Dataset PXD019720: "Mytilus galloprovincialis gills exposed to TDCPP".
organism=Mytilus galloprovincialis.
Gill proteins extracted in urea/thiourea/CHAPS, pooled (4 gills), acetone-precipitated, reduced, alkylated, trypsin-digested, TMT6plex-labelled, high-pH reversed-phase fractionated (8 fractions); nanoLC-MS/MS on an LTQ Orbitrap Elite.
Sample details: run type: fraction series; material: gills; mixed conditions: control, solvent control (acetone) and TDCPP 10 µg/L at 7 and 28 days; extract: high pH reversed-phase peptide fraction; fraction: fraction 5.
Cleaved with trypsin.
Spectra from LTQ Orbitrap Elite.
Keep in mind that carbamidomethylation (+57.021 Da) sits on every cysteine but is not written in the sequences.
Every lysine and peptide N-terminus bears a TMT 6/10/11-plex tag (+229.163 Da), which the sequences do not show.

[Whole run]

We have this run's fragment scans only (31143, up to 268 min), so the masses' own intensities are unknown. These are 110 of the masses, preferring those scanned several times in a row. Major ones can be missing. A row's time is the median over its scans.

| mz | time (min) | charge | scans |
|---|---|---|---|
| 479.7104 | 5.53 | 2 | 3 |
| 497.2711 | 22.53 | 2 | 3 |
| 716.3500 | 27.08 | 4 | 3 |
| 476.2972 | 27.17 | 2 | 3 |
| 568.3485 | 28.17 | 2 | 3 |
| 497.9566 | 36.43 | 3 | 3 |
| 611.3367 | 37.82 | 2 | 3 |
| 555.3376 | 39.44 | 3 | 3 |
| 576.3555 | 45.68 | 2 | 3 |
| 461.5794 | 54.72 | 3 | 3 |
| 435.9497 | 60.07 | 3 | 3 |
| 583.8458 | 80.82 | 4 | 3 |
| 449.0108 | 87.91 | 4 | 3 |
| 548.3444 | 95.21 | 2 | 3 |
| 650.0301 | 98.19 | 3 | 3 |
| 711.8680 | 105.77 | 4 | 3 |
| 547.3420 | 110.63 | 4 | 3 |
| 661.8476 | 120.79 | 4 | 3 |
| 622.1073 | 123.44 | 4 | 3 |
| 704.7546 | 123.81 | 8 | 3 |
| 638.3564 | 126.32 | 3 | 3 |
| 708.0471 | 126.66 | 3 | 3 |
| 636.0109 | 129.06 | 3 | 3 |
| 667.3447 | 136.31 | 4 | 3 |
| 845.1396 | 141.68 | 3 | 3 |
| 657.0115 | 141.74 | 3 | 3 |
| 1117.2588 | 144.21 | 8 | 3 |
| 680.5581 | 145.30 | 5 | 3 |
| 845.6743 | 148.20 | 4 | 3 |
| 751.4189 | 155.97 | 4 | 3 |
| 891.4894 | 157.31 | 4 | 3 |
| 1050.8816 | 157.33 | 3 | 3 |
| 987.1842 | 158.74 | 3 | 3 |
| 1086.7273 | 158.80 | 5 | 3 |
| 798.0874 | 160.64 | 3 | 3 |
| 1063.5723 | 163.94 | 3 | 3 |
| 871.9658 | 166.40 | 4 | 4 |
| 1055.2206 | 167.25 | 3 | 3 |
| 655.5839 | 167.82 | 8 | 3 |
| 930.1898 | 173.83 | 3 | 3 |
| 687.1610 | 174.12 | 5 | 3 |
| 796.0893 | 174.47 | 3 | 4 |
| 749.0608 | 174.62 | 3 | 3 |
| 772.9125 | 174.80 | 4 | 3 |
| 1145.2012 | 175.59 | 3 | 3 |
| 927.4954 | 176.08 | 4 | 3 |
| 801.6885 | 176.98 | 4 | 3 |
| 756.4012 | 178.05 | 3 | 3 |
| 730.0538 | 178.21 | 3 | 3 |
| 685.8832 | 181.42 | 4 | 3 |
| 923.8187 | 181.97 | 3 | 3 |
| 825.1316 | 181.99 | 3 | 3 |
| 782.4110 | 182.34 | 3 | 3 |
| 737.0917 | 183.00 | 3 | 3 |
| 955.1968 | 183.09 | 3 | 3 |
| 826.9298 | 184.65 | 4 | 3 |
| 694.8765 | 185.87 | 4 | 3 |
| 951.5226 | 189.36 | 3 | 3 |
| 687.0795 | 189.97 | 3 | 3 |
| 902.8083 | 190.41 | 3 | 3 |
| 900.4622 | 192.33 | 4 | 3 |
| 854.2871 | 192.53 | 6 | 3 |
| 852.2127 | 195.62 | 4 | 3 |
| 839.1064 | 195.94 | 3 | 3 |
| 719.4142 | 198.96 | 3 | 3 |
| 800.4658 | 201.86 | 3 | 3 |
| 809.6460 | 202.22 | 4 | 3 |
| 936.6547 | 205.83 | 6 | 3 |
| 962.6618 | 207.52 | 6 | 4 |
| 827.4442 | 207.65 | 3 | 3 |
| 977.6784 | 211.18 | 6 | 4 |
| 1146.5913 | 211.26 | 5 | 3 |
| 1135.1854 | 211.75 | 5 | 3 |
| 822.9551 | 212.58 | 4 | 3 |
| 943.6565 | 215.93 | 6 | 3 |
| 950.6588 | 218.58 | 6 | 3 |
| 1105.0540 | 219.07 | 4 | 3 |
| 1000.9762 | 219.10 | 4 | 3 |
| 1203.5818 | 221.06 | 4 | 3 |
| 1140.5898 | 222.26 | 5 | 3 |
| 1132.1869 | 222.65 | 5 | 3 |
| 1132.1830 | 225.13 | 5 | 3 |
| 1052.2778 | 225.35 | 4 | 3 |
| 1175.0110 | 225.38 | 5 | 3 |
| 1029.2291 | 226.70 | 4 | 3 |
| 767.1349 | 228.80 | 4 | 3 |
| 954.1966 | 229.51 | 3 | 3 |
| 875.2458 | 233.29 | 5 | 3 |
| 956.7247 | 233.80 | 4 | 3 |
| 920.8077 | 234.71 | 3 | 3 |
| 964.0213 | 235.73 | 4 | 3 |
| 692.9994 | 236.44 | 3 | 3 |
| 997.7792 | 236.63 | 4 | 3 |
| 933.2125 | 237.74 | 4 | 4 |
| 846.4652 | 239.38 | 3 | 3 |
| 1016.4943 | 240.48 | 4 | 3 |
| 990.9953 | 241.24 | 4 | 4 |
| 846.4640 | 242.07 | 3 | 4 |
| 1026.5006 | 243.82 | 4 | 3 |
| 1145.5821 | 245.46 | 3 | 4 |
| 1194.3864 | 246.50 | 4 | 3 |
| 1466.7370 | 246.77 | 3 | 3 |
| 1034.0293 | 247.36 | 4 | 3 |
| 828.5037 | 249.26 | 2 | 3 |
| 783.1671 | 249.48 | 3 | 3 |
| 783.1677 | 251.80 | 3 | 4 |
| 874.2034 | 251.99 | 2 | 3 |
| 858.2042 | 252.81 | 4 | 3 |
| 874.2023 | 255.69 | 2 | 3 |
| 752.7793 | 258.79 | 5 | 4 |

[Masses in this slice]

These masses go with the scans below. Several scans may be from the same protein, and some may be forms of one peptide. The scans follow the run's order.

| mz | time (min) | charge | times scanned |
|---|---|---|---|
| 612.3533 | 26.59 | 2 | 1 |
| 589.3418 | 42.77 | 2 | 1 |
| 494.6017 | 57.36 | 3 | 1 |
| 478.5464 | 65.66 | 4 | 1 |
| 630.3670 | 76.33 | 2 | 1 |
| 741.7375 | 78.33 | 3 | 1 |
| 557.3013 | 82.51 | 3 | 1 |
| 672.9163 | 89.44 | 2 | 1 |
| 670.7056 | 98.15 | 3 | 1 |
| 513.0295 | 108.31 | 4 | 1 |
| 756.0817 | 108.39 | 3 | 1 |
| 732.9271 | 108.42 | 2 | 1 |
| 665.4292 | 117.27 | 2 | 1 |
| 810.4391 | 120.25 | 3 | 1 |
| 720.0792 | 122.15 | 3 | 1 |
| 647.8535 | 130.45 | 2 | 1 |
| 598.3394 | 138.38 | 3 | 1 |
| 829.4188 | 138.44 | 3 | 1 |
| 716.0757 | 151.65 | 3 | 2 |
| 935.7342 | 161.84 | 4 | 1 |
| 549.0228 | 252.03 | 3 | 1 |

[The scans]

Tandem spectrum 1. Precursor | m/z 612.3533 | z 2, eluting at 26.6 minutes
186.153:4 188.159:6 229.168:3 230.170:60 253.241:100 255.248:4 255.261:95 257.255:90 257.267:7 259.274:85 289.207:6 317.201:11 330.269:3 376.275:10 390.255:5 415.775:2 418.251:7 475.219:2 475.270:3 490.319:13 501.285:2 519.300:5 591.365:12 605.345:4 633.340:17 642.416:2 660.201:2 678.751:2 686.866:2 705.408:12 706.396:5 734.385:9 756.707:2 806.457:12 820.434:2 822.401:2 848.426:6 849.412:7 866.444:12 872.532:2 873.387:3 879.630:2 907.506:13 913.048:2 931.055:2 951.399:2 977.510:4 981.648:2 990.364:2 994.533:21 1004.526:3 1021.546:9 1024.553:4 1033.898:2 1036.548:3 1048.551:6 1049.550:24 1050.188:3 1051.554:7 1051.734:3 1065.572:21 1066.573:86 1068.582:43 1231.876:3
Fragment assignments: [(376.275, "y1 +K"), (490.319, "y2 +N"), (591.365, "y3 +T"), (705.408, "y4 +N"), (806.457, "y5 +T"), (907.506, "y6 +T"), (317.201, "b1 +S"), (418.251, "b2 +T"), (519.300, "b3 +T"), (633.340, "b4 +N"), (734.385, "b5 +T"), (848.426, "b6 +N"), (501.285, "b3-H2O"), (289.207, "a1"), (390.255, "a2"), (605.345, "a4"), (706.396, "a5"), (820.434, "a6"), (230.170, "cleaved tag")]
Ranking: {"STTNTNK": "99%"}

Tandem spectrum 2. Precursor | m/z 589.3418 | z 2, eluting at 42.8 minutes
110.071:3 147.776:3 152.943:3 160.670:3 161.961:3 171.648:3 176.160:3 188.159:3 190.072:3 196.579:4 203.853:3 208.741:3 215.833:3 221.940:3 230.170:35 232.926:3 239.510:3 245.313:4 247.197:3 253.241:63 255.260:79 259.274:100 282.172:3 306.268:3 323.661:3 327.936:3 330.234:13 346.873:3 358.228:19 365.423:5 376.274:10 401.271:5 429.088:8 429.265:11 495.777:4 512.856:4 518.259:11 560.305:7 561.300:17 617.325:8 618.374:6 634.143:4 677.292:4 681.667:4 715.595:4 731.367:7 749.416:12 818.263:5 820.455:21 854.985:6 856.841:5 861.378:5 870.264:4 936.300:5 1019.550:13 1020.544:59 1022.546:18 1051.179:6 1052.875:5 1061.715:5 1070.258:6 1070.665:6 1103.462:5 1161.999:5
Fragment assignments: [(376.274, "y1 +K"), (618.374, "y4 +GNA"), (749.416, "y5 +M"), (820.455, "y6 +A"), (358.228, "b1 +Q"), (429.265, "b2 +A"), (560.305, "b3 +M"), (617.325, "b4 +G"), (731.367, "b5 +N"), (330.234, "a1"), (401.271, "a2"), (230.170, "cleaved tag")]
Ranking: {"QAMGNAK": "99%"}

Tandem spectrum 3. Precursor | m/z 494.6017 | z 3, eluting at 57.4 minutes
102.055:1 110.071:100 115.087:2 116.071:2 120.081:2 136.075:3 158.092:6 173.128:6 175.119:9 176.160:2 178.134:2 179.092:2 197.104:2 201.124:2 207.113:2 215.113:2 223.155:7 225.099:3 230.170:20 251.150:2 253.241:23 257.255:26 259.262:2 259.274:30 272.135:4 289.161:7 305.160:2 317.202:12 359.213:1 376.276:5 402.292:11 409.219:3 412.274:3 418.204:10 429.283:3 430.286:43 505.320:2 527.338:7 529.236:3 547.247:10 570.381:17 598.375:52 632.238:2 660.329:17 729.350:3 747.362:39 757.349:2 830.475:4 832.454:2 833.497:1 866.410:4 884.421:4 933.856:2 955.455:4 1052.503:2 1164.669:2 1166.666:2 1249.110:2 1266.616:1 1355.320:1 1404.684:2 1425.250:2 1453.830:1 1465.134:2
Fragment assignments: [(175.119, "y1 +R"), (289.161, "y3 +GG"), (418.204, "y4 +E"), (547.247, "y5 +E"), (660.329, "y6 +L"), (747.362, "y7 +S"), (884.421, "y8 +H"), (955.455, "y9 +A"), (1052.503, "y10 +P"), (317.202, "b1 +S"), (430.286, "b2 +I"), (527.338, "b3 +P"), (598.375, "b4 +A"), (158.092, "y1-NH3"), (215.113, "y2-NH3"), (272.135, "y3-NH3"), (529.236, "y5-H2O"), (729.350, "y7-H2O"), (866.410, "y8-H2O"), (412.274, "b2-H2O"), (359.213, "b5-H2O^2"), (402.292, "a2"), (570.381, "a4"), (173.128, "int(SL-CO)"), (197.104, "int(HS-CO)"), (201.124, "int(SL)"), (225.099, "int(HS)"), (409.219, "int(AHSL)"), (102.055, "Imm-E"), (110.071, "Imm-H"), (230.170, "cleaved tag")]
Ranking: {"SIPAHSLEEGGR": "99%"}

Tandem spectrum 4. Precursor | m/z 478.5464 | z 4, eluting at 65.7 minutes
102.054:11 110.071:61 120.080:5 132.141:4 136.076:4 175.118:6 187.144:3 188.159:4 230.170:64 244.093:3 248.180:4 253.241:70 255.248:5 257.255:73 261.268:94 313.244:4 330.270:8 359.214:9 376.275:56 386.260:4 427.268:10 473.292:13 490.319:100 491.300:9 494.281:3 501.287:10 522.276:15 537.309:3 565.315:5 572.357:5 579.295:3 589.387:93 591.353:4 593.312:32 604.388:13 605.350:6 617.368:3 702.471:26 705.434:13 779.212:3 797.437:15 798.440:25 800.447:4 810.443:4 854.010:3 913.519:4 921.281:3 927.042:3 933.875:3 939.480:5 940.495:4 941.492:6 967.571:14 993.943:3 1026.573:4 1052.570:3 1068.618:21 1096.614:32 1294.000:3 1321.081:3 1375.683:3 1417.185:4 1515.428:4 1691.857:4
Fragment assignments: [(376.275, "y1 +K"), (490.319, "y2 +N"), (589.387, "y3 +V"), (702.471, "y4 +I"), (359.214, "b1 +E"), (427.268, "b3^2 +KH"), (967.571, "b4 +N"), (1096.614, "b5 +E"), (605.350, "b6^2 +L"), (473.292, "y2-NH3"), (572.357, "y3-NH3"), (1068.618, "a5"), (244.093, "int(NE)"), (102.054, "Imm-E"), (110.071, "Imm-H"), (230.170, "cleaved tag")]
Ranking: {"EKHNELIVNK": "99%"}

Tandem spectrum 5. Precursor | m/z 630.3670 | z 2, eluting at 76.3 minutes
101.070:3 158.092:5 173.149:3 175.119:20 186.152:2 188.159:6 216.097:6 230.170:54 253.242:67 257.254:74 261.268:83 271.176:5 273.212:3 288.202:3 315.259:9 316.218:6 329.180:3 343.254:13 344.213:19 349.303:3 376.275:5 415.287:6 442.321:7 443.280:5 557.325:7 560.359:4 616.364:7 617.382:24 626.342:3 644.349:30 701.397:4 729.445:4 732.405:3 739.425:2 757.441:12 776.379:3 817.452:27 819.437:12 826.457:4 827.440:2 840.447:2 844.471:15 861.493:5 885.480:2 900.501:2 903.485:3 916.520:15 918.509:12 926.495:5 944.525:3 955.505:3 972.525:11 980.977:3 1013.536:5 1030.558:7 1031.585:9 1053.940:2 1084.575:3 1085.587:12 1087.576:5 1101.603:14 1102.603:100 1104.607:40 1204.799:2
Fragment assignments: [(175.119, "y1 +R"), (288.202, "y2 +I"), (817.452, "y8"), (916.520, "y9 +V"), (344.213, "b1 +N"), (443.280, "b2 +V"), (557.325, "b4 +GG"), (757.441, "b6 +SI"), (844.471, "b7 +S"), (972.525, "b8 +Q"), (158.092, "y1-NH3"), (271.176, "y2-NH3"), (626.342, "b5-H2O"), (739.425, "b6-H2O"), (826.457, "b7-H2O"), (827.440, "b7-NH3"), (955.505, "b8-NH3"), (316.218, "a1"), (415.287, "a2"), (729.445, "a6"), (329.180, "int(ISQ)"), (101.070, "Imm-Q"), (230.170, "cleaved tag")]
Ranking: {"NVGGSISQIR": "99%"}

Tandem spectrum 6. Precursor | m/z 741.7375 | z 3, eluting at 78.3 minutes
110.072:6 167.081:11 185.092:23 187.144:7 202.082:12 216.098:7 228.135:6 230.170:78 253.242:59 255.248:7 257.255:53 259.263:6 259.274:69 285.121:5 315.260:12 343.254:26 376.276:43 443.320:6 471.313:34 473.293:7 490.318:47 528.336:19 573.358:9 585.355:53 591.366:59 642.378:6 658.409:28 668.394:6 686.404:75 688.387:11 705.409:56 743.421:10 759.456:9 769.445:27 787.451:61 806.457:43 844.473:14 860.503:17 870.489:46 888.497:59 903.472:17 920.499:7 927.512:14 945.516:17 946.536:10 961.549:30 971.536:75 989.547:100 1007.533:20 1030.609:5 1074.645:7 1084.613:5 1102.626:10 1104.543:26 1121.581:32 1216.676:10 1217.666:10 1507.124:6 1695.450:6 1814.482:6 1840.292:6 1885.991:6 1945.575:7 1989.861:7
Fragment assignments: [(376.276, "y1 +K"), (490.318, "y2 +N"), (591.366, "y3 +T"), (705.409, "y4 +N"), (806.457, "y5 +T"), (920.499, "y6 +N"), (1007.533, "y7 +S"), (1121.581, "y8 +N"), (343.254, "b1 +I"), (471.313, "b2 +Q"), (528.336, "b3 +G"), (585.355, "b4 +G"), (686.404, "b5 +T"), (787.451, "b6 +T"), (888.497, "b7 +T"), (989.547, "b8 +T"), (1102.626, "b9 +I"), (1216.676, "b10 +N"), (473.293, "y2-NH3"), (573.358, "y3-H2O"), (688.387, "y4-NH3"), (903.472, "y6-NH3"), (1104.543, "y8-NH3"), (668.394, "b5-H2O"), (769.445, "b6-H2O"), (870.489, "b7-H2O"), (971.536, "b8-H2O"), (1084.613, "b9-H2O"), (315.260, "a1"), (443.320, "a2"), (658.409, "a5"), (759.456, "a6"), (860.503, "a7"), (961.549, "a8"), (202.082, "int(NS)"), (216.098, "int(NT)"), (228.135, "int(IN)"), (230.170, "cleaved tag")]
Ranking: {"IQGGTTTTINSNTNTNK": "99%"}

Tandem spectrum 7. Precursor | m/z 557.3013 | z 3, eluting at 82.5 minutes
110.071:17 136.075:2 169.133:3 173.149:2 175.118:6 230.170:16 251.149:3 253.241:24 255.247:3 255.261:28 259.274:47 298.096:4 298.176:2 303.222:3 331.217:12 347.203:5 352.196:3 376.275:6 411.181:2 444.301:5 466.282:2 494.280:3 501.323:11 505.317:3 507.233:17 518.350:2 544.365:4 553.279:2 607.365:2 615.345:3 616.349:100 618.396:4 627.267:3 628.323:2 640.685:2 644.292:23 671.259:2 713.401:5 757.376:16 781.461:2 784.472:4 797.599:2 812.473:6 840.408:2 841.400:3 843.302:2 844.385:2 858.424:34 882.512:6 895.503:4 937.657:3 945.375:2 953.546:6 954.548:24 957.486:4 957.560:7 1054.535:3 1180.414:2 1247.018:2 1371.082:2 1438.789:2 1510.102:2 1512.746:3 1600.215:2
Fragment assignments: [(175.118, "y1 +R"), (347.203, "y3 +AT"), (507.233, "y4 +C"), (644.292, "y5 +H"), (757.376, "y6 +L"), (858.424, "y7 +T"), (957.486, "y8 +V"), (1054.535, "y9 +P"), (331.217, "b1 +T"), (444.301, "b2 +L"), (501.323, "b3 +G"), (616.349, "b4 +D"), (713.401, "b5 +P"), (812.473, "b6 +V"), (627.267, "y5-NH3"), (840.408, "y7-H2O"), (841.400, "y7-NH3"), (895.503, "b7-H2O"), (303.222, "a1"), (784.472, "a6"), (251.149, "int(LH)"), (298.096, "int(HC)"), (298.176, "int(PVT)"), (352.196, "int(TLH)"), (411.181, "int(LHC)"), (110.071, "Imm-H"), (230.170, "cleaved tag")]
Ranking: {"TLGDPVTLHCATR": "99%"}

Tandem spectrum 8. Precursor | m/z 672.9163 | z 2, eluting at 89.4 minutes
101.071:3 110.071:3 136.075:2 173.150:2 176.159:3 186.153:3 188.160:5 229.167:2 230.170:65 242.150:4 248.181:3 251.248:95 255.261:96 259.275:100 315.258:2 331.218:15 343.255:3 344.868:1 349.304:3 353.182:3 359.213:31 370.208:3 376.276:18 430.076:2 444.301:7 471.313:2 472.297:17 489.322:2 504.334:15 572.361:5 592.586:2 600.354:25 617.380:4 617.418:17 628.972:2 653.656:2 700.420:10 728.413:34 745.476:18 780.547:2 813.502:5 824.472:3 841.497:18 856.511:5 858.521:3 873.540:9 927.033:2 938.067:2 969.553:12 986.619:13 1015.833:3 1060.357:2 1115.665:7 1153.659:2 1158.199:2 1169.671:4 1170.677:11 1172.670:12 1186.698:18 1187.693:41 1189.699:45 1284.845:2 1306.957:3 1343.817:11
Fragment assignments: [(376.276, "y1 +K"), (504.334, "y2 +Q"), (617.418, "y3 +L"), (745.476, "y4 +Q"), (873.540, "y5 +Q"), (986.619, "y6 +I"), (359.213, "b1 +E"), (472.297, "b2 +I"), (600.354, "b3 +Q"), (728.413, "b4 +Q"), (841.497, "b5 +L"), (969.553, "b6 +Q"), (856.511, "y5-NH3"), (824.472, "b5-NH3"), (331.218, "a1"), (444.301, "a2"), (572.361, "a3"), (700.420, "a4"), (813.502, "a5"), (370.208, "int(IQQ)"), (101.071, "Imm-Q"), (230.170, "cleaved tag")]
Ranking: {"EIQQLQK": "85%"}

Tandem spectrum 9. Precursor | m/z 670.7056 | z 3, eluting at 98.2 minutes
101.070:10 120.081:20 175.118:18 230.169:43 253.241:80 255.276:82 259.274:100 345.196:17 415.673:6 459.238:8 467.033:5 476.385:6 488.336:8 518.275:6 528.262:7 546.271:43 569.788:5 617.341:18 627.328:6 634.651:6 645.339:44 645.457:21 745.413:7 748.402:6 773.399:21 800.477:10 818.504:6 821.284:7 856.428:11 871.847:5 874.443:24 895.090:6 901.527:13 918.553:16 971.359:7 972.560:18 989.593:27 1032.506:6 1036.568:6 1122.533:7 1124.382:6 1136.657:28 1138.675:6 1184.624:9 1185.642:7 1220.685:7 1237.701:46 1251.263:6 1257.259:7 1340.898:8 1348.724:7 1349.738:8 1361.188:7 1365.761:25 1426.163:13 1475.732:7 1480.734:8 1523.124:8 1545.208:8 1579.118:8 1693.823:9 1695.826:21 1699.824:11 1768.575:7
Fragment assignments: [(175.118, "y1 +R"), (645.457, "y3 +KL"), (918.553, "y6 +TGD"), (989.593, "y7 +A"), (1136.657, "y8 +F"), (1237.701, "y9 +T"), (1365.761, "y10 +Q"), (345.196, "b1 +D"), (459.238, "b2 +N"), (546.271, "b3 +S"), (645.339, "b4 +V"), (773.399, "b5 +Q"), (874.443, "b6 +T"), (800.477, "y5-NH3"), (901.527, "y6-NH3"), (972.560, "y7-NH3"), (1220.685, "y9-NH3"), (1348.724, "y10-NH3"), (528.262, "b3-H2O"), (627.328, "b4-H2O"), (856.428, "b6-H2O"), (518.275, "a3"), (617.341, "a4"), (101.070, "Imm-Q"), (120.081, "Imm-F"), (230.169, "cleaved tag"), (1349.738, "y10-NH3 M+1")]
Ranking: {"DNSVQTFATGDKLR": "99%"}

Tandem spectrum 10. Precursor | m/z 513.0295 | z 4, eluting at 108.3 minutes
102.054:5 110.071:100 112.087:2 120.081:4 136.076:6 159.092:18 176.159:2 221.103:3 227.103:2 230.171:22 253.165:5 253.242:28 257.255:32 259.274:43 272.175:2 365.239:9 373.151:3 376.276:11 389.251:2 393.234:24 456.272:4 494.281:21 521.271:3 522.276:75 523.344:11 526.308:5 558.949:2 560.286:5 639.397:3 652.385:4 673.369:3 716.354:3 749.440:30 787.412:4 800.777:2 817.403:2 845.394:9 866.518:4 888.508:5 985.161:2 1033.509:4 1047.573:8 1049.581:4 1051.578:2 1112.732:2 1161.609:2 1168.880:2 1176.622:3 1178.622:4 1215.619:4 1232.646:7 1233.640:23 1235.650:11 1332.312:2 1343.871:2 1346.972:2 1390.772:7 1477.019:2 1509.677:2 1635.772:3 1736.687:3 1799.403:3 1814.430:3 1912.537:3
Fragment assignments: [(376.276, "y1 +K"), (523.344, "y2 +F"), (652.385, "y3 +E"), (749.440, "y4 +P"), (1390.772, "y9"), (393.234, "b1 +Y"), (522.276, "b2 +E"), (716.354, "b4 +HG"), (845.394, "b5 +E"), (888.508, "y5-NH3"), (365.239, "a1"), (494.281, "a2"), (817.403, "a5"), (227.103, "int(PE)"), (373.151, "int(GEW)"), (456.272, "int(WLR)"), (102.054, "Imm-E"), (110.071, "Imm-H"), (112.087, "Imm-R-NH3"), (120.081, "Imm-F"), (136.076, "Imm-Y"), (159.092, "Imm-W"), (230.171, "cleaved tag")]
Ranking: {"YEHGEWLRPEFK": "99%"}
Likely also present: DNTINLIHTLR, 3+, precursor 513.63. Ions: y3 389.251, y4 526.308, b3 560.286, y5 639.397, b4 673.369, b5 787.412, y7 866.518

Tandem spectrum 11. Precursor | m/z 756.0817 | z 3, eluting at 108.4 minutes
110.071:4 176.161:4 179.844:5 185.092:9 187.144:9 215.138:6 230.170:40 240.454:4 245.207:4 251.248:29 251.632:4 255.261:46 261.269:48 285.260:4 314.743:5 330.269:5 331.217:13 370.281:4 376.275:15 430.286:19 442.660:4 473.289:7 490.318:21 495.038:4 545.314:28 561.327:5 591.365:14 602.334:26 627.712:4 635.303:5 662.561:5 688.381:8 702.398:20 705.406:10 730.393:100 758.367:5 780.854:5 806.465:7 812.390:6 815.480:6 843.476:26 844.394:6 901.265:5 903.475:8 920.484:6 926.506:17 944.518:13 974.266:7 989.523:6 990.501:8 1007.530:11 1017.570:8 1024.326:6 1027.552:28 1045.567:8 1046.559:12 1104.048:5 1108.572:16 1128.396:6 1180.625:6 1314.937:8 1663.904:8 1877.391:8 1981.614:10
Fragment assignments: [(376.275, "y1 +K"), (490.318, "y2 +N"), (591.365, "y3 +T"), (705.406, "y4 +N"), (806.465, "y5 +T"), (1007.530, "y7 +SN"), (1108.572, "y8 +T"), (331.217, "b1 +T"), (430.286, "b2 +V"), (545.314, "b3 +N(deam)"), (602.334, "b4 +G"), (730.393, "b5 +Q"), (843.476, "b6 +I"), (944.518, "b7 +T"), (1045.567, "b8 +T"), (473.289, "y2-NH3"), (688.381, "y4-NH3"), (903.475, "y6-NH3"), (989.523, "y7-H2O"), (990.501, "y7-NH3"), (926.506, "b7-H2O"), (1027.552, "b8-H2O"), (702.398, "a5"), (815.480, "a6"), (1017.570, "a8"), (187.144, "int(IT-CO)"), (215.138, "int(IT)"), (230.170, "cleaved tag")]
Ranking: {"TVN(deam)GQITTITSNTNTNK": "99%"}

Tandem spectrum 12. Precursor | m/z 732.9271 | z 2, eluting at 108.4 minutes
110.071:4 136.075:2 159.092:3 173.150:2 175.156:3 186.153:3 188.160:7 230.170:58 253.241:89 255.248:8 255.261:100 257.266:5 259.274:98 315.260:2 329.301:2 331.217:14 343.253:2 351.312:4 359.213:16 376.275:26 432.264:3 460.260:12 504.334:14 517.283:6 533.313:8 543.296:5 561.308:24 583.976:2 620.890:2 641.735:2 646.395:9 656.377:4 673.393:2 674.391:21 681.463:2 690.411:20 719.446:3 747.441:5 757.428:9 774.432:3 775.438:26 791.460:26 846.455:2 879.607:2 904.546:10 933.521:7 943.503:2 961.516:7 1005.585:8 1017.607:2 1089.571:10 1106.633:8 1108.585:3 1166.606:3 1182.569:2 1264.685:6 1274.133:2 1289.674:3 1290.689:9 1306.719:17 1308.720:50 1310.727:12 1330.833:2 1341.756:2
Fragment assignments: [(376.275, "y1 +K"), (504.334, "y2 +Q"), (690.411, "y3 +W"), (791.460, "y4 +T"), (904.546, "y5 +I"), (1005.585, "y6 +T"), (1106.633, "y7 +T"), (359.213, "b1 +E"), (460.260, "b2 +T"), (561.308, "b3 +T"), (674.391, "b4 +I"), (775.438, "b5 +T"), (961.516, "b6 +W"), (1089.571, "b7 +Q"), (774.432, "y4-NH3"), (543.296, "b3-H2O"), (656.377, "b4-H2O"), (757.428, "b5-H2O"), (943.503, "b6-H2O"), (331.217, "a1"), (432.264, "a2"), (533.313, "a3"), (646.395, "a4"), (747.441, "a5"), (933.521, "a6"), (159.092, "Imm-W"), (230.170, "cleaved tag")]
Ranking: {"ETTITWQK": "99%"}

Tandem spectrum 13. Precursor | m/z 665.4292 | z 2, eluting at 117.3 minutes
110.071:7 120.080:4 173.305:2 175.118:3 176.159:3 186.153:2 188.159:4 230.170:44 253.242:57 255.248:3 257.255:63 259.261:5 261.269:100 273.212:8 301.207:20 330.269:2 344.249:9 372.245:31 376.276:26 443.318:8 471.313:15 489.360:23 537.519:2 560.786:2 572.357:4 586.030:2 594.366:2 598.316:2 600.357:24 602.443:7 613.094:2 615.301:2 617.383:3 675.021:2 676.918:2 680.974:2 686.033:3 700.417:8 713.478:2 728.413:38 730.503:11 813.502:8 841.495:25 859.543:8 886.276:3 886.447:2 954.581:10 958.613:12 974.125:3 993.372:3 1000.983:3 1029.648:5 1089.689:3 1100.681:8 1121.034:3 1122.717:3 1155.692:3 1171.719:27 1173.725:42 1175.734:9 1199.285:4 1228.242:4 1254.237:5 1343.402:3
Fragment assignments: [(376.276, "y1 +K"), (489.360, "y2 +L"), (602.443, "y3 +I"), (730.503, "y4 +Q"), (859.543, "y5 +E"), (958.613, "y6 +V"), (1029.648, "y7 +A"), (301.207, "b1 +A"), (372.245, "b2 +A"), (471.313, "b3 +V"), (600.357, "b4 +E"), (728.413, "b5 +Q"), (841.495, "b6 +I"), (954.581, "b7 +L"), (713.478, "y4-NH3"), (273.212, "a1"), (344.249, "a2"), (443.318, "a3"), (572.357, "a4"), (700.417, "a5"), (813.502, "a6"), (230.170, "cleaved tag")]
Ranking: {"AAVEQILK": "99%"}

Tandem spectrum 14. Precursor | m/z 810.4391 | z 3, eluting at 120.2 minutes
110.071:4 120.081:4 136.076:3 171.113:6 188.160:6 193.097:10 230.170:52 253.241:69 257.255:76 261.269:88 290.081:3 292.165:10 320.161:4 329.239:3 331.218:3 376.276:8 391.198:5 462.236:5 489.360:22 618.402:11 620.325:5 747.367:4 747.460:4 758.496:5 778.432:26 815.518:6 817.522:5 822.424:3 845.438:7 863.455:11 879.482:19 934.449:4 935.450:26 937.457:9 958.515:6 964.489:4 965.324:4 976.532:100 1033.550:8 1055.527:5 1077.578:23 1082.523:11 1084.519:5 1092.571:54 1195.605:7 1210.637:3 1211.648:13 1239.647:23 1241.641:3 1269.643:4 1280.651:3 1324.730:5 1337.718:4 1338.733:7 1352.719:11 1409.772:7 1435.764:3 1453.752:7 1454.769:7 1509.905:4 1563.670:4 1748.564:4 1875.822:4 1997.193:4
Fragment assignments: none
Ranking: unidentified

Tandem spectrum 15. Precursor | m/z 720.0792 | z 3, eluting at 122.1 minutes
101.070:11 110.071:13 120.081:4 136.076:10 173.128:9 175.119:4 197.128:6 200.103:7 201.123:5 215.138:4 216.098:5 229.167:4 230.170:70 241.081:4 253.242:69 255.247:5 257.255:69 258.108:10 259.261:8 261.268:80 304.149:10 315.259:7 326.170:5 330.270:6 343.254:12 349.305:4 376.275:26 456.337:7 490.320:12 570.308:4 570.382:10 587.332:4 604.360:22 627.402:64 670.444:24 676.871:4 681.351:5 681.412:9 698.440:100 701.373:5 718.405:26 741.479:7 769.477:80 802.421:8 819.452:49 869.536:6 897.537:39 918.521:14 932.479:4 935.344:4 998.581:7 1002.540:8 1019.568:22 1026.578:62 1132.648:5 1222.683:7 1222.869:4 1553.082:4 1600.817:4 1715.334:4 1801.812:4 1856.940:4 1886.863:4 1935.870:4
Fragment assignments: [(376.275, "y1 +K"), (490.320, "y2 +N"), (604.360, "y3 +N"), (718.405, "y4 +N"), (819.452, "y5 +T"), (918.521, "y6 +V"), (1019.568, "y7 +T"), (1132.648, "y8 +I"), (343.254, "b1 +I"), (456.337, "b2 +I"), (570.382, "b3 +N"), (627.402, "b4 +G"), (698.440, "b5 +A"), (769.477, "b6 +A"), (897.537, "b7 +Q"), (1026.578, "b8 +E"), (587.332, "y3-NH3"), (701.373, "y4-NH3"), (802.421, "y5-NH3"), (1002.540, "y7-NH3"), (681.412, "b5-NH3"), (315.259, "a1"), (670.444, "a5"), (741.479, "a6"), (869.536, "a7"), (998.581, "a8"), (173.128, "int(TV-CO)"), (197.128, "int(IT-H2O)"), (200.103, "int(AQ)"), (201.123, "int(TV)"), (215.138, "int(IT)"), (216.098, "int(TN)"), (258.108, "int(QE)"), (101.070, "Imm-Q"), (230.170, "cleaved tag")]
Ranking: {"IINGAAQEITVTNNNK": "99%"}

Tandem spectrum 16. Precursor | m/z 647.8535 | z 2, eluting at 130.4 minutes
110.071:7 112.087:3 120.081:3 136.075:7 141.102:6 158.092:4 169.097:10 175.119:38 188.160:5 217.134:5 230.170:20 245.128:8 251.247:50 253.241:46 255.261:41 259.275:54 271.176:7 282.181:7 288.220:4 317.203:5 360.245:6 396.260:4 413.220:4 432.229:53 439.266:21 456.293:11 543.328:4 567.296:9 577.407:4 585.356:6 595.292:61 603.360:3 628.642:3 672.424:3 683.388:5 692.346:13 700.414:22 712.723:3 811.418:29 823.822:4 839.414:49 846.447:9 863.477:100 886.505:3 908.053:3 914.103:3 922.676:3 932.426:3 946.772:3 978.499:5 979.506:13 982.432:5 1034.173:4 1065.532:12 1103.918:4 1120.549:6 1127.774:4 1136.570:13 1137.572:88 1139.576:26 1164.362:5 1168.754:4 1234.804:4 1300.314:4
Fragment assignments: [(175.119, "y1 +R"), (456.293, "y4 +PAL"), (603.360, "y5 +F"), (700.414, "y6 +P"), (863.477, "y7 +Y"), (978.499, "y8 +D"), (317.203, "b1 +S"), (432.229, "b2 +D"), (595.292, "b3 +Y"), (692.346, "b4 +P"), (839.414, "b5 +F"), (158.092, "y1-NH3"), (271.176, "y2-NH3"), (439.266, "y4-NH3"), (683.388, "y6-NH3"), (846.447, "y7-NH3"), (567.296, "a3"), (811.418, "a5"), (141.102, "int(PA-CO)"), (169.097, "int(PA)"), (217.134, "int(PF-CO)"), (245.128, "int(PF)"), (282.181, "int(PAL)"), (413.220, "int(PFPA)"), (112.087, "Imm-R-NH3"), (120.081, "Imm-F"), (136.075, "Imm-Y"), (230.170, "cleaved tag")]
Ranking: {"SDYPFPALR": "99%"}

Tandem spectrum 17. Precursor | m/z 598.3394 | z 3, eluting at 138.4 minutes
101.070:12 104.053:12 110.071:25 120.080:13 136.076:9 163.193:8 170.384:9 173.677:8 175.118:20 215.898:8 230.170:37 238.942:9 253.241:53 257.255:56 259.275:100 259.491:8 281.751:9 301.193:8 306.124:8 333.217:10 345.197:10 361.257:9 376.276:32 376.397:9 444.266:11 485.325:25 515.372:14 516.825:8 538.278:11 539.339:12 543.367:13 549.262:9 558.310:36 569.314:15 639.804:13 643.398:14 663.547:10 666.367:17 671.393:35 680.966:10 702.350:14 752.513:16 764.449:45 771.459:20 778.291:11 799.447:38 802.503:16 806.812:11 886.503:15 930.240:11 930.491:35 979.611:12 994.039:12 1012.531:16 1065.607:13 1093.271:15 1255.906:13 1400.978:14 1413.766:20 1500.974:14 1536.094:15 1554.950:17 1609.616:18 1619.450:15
Fragment assignments: [(376.276, "y1 +K"), (539.339, "y2 +Y"), (764.449, "y4 +PQ"), (345.197, "b1 +D"), (444.266, "b2 +V"), (558.310, "b3 +N"), (671.393, "b4 +L"), (799.447, "b5 +Q"), (930.491, "b6 +M"), (1012.531, "b7-NH3"), (643.398, "a4"), (771.459, "a5"), (101.070, "Imm-Q"), (104.053, "Imm-M"), (136.076, "Imm-Y"), (230.170, "cleaved tag")]
Ranking: {"DVNLQMVPQYK": "99%"}

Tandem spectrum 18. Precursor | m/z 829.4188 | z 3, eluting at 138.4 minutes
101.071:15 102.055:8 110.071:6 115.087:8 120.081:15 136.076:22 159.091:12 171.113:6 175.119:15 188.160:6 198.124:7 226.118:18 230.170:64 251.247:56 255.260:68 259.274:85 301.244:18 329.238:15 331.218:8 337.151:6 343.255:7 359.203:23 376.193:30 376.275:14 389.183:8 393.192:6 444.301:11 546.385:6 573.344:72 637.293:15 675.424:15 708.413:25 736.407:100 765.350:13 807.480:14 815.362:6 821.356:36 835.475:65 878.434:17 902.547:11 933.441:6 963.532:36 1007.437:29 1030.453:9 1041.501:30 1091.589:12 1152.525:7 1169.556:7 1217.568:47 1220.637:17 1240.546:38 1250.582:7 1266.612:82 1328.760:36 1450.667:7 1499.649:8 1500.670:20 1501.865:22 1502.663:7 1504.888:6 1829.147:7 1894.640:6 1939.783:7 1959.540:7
Fragment assignments: [(175.119, "y1 +R"), (359.203, "y3 +SP"), (637.293, "y5 +YD"), (765.350, "y6 +Q"), (878.434, "y7 +L"), (1041.501, "y8 +Y"), (1169.556, "y9 +Q"), (1266.612, "y10 +P"), (331.218, "b1 +T"), (444.301, "b2 +I"), (573.344, "b3 +E"), (736.407, "b4 +Y"), (835.475, "b5 +V"), (963.532, "b6 +Q"), (1091.589, "b7 +Q"), (1220.637, "b8 +E"), (1152.525, "y9-NH3"), (708.413, "a4"), (807.480, "a5"), (389.183, "int(PQY)"), (101.071, "Imm-Q"), (102.055, "Imm-E"), (136.076, "Imm-Y"), (230.170, "cleaved tag")]
Ranking: {"TIEYVQQEPQYLQYDSPR": "99%"}

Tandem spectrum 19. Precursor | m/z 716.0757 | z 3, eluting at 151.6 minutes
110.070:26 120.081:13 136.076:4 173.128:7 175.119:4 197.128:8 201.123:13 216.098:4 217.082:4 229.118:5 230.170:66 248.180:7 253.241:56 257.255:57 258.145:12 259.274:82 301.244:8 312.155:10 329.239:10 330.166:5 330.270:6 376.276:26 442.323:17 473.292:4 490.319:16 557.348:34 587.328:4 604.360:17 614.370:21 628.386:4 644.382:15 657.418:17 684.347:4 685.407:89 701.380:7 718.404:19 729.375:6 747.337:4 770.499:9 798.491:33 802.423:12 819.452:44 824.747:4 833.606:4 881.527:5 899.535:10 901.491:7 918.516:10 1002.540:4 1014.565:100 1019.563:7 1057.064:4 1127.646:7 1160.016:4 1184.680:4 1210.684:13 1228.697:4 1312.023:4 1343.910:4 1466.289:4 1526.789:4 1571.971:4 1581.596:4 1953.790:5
Fragment assignments: [(376.276, "y1 +K"), (490.319, "y2 +N"), (604.360, "y3 +N"), (718.404, "y4 +N"), (819.452, "y5 +T"), (918.516, "y6 +V"), (1019.563, "y7 +T"), (329.239, "b1 +V"), (442.323, "b2 +I"), (557.348, "b3 +N(deam)"), (614.370, "b4 +G"), (685.407, "b5 +A"), (798.491, "b6 +L"), (899.535, "b7 +T"), (1014.565, "b8 +D"), (1127.646, "b9 +I"), (1228.697, "b10 +T"), (473.292, "y2-NH3"), (587.328, "y3-NH3"), (701.380, "y4-NH3"), (802.423, "y5-NH3"), (901.491, "y6-NH3"), (1002.540, "y7-NH3"), (881.527, "b7-H2O"), (1210.684, "b10-H2O"), (301.244, "a1"), (770.499, "a6"), (173.128, "int(TV-CO)"), (201.123, "int(TV)"), (216.098, "int(TN)"), (217.082, "int(TD)"), (229.118, "int(IN(deam))"), (312.155, "int(LTD-H2O)"), (330.166, "int(LTD)"), (230.170, "cleaved tag")]
Ranking: {"VIN(deam)GALTDITVTNNNK": "99%"}

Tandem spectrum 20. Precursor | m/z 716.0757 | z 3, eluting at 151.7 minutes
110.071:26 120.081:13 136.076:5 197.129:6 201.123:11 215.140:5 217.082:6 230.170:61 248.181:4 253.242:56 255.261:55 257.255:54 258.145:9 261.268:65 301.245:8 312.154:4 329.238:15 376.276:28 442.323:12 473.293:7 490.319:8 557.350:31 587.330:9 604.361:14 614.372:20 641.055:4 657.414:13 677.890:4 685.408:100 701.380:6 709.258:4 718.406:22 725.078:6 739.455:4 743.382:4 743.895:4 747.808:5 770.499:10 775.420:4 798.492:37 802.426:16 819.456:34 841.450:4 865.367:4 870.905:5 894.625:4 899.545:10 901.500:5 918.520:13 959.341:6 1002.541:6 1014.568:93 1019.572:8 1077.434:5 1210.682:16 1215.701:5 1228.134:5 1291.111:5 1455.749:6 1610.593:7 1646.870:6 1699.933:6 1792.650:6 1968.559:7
The same precursor as scan 19 and at about the same time. Shared peaks include scan 19's b8, y1, y2, y3, y4, y5, y6 and y7.
Fragment assignments: [(376.276, "y1 +K"), (490.319, "y2 +N"), (604.361, "y3 +N"), (718.406, "y4 +N"), (819.456, "y5 +T"), (918.520, "y6 +V"), (1019.572, "y7 +T"), (329.238, "b1 +V"), (442.323, "b2 +I"), (557.350, "b3 +N(deam)"), (614.372, "b4 +G"), (685.408, "b5 +A"), (798.492, "b6 +L"), (899.545, "b7 +T"), (1014.568, "b8 +D"), (473.293, "y2-NH3"), (587.330, "y3-NH3"), (701.380, "y4-NH3"), (802.426, "y5-NH3"), (901.500, "y6-NH3"), (1002.541, "y7-NH3"), (1210.682, "b10-H2O"), (301.245, "a1"), (657.414, "a5"), (770.499, "a6"), (197.129, "int(LT-H2O)"), (201.123, "int(TV)"), (215.140, "int(LT)"), (217.082, "int(TD)"), (230.170, "cleaved tag")]
Ranking: {"VIN(deam)GALTDITVTNNNK": "99%"}

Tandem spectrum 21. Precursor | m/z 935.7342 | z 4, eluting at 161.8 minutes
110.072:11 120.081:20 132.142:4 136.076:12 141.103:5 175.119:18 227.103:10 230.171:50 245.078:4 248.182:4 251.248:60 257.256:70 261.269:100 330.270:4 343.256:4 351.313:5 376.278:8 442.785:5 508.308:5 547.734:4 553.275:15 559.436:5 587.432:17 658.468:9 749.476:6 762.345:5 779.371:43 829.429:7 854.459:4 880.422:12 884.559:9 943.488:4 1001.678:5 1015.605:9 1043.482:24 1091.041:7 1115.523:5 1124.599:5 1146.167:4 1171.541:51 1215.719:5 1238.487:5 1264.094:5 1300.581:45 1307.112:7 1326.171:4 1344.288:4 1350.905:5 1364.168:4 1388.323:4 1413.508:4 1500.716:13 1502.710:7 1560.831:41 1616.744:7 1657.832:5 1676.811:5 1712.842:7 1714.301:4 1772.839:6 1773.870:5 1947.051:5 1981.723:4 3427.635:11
Fragment assignments: [(175.119, "y1 +R"), (553.275, "y4 +QSY"), (779.371, "y6 +PE"), (880.422, "y7 +T"), (1043.482, "y8 +Y"), (1171.541, "y10 +GA"), (1300.581, "y11 +E"), (1657.832, "y12 +K"), (829.429, "y12^2"), (943.488, "y14^2 +LD"), (587.432, "b1 +K"), (658.468, "b2 +A"), (884.559, "b4 +PE"), (442.785, "b4^2"), (1015.605, "b5 +M"), (508.308, "b5^2"), (1215.719, "b7 +LS"), (1560.831, "b10 +TED"), (854.459, "b11^2 +F"), (762.345, "y6-NH3"), (559.436, "a1"), (227.103, "int(PE)"), (245.078, "int(ED)"), (120.081, "Imm-F"), (136.076, "Imm-Y"), (230.171, "cleaved tag")]
Ranking: {"KAPEMLSTEDFFLDKEGAYTPEQSYR": "99%"}

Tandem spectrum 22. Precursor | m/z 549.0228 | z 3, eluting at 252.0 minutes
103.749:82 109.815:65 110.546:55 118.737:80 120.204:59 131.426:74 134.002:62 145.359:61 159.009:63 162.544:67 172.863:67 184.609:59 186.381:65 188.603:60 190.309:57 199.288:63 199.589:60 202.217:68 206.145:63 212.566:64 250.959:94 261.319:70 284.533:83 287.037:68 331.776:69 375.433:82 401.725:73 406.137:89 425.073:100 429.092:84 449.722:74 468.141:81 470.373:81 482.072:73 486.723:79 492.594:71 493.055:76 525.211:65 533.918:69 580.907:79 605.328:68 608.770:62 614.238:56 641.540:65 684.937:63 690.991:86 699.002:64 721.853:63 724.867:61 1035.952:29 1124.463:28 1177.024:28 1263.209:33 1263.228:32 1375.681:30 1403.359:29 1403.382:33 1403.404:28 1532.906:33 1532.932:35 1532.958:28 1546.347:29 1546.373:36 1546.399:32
Fragment assignments: none
Ranking: unknown

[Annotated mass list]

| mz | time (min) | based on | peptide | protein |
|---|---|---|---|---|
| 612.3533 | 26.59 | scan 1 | STTNTNK | Hemicentin (A0A8B6HCL2) |
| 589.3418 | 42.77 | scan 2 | QAMGNAK | VWFA domain-containing protein (A0A8B6HIP6) |
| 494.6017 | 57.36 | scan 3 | SIPAHSLEEGGR | Uncharacterized protein (A0A8B6ES39) |
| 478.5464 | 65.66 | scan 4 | EKHNELIVNK | Gasdermin pore forming domain-containing protein (A0A8B6CLD1) |
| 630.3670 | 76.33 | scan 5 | NVGGSISQIR | Hemicentin (A0A8B6HCL2) |
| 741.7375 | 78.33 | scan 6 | IQGGTTTTINSNTNTNK | Hemicentin (A0A8B6HCL2) |
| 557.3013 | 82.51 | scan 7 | TLGDPVTLHCATR | Hemicentin (A0A8B6HCL2) |
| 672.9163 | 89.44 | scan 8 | EIQQLQK | - |
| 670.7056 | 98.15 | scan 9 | DNSVQTFATGDKLR | Hemicentin (A0A8B6HCL2) |
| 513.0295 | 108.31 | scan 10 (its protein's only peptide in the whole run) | YEHGEWLRPEFK | GPR158/179 extracellular domain-containing protein (A0A8B6F1F9) (rests on one peptide) |
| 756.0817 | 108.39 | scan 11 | TVN(deam)GQITTITSNTNTNK | Hemicentin (A0A8B6HCL2) |
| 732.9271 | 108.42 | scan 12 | ETTITWQK | Hemicentin (A0A8B6HCL2) |
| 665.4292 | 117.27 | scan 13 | AAVEQILK | Uncharacterized protein (A0A8B6ES39) |
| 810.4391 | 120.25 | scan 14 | unknown | - |
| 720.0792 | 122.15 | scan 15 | IINGAAQEITVTNNNK | Hemicentin (A0A8B6HCL2) |
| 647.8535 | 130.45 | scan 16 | SDYPFPALR | non-specific serine/threonine protein kinase (A0A8B6EE61) |
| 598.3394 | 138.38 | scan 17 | DVNLQMVPQYK | Hemicentin (A0A8B6HCL2) |
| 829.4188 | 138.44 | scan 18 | TIEYVQQEPQYLQYDSPR | Hemicentin (A0A8B6HCL2) |
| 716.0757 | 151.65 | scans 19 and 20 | VIN(deam)GALTDITVTNNNK | Hemicentin (A0A8B6HCL2) |
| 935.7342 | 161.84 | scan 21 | KAPEMLSTEDFFLDKEGAYTPEQSYR | Uncharacterized protein (A0A8B6ES39) |
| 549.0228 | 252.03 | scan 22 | unknown | - |

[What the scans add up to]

- Scans 1, 5, 6, 7, 9, 11, 12, 15, 17, 18, 19 and 20: 11 peptides of Hemicentin (MGAL_10B039176, A0A8B6HCL2). These scans cover residues 238-254, 458-464, 868-877, 2082-2098, 2184-2199, 3385-3400, 3679-3686, 3788-3801, 4034-4046 and 4180-4208 of its 4279 residues.
- Scans 3, 13 and 21: 3 peptides of Uncharacterized protein (MGAL_10B015569, A0A8B6ES39). These scans cover residues 42-49, 154-179 and 242-253 of its 432 residues.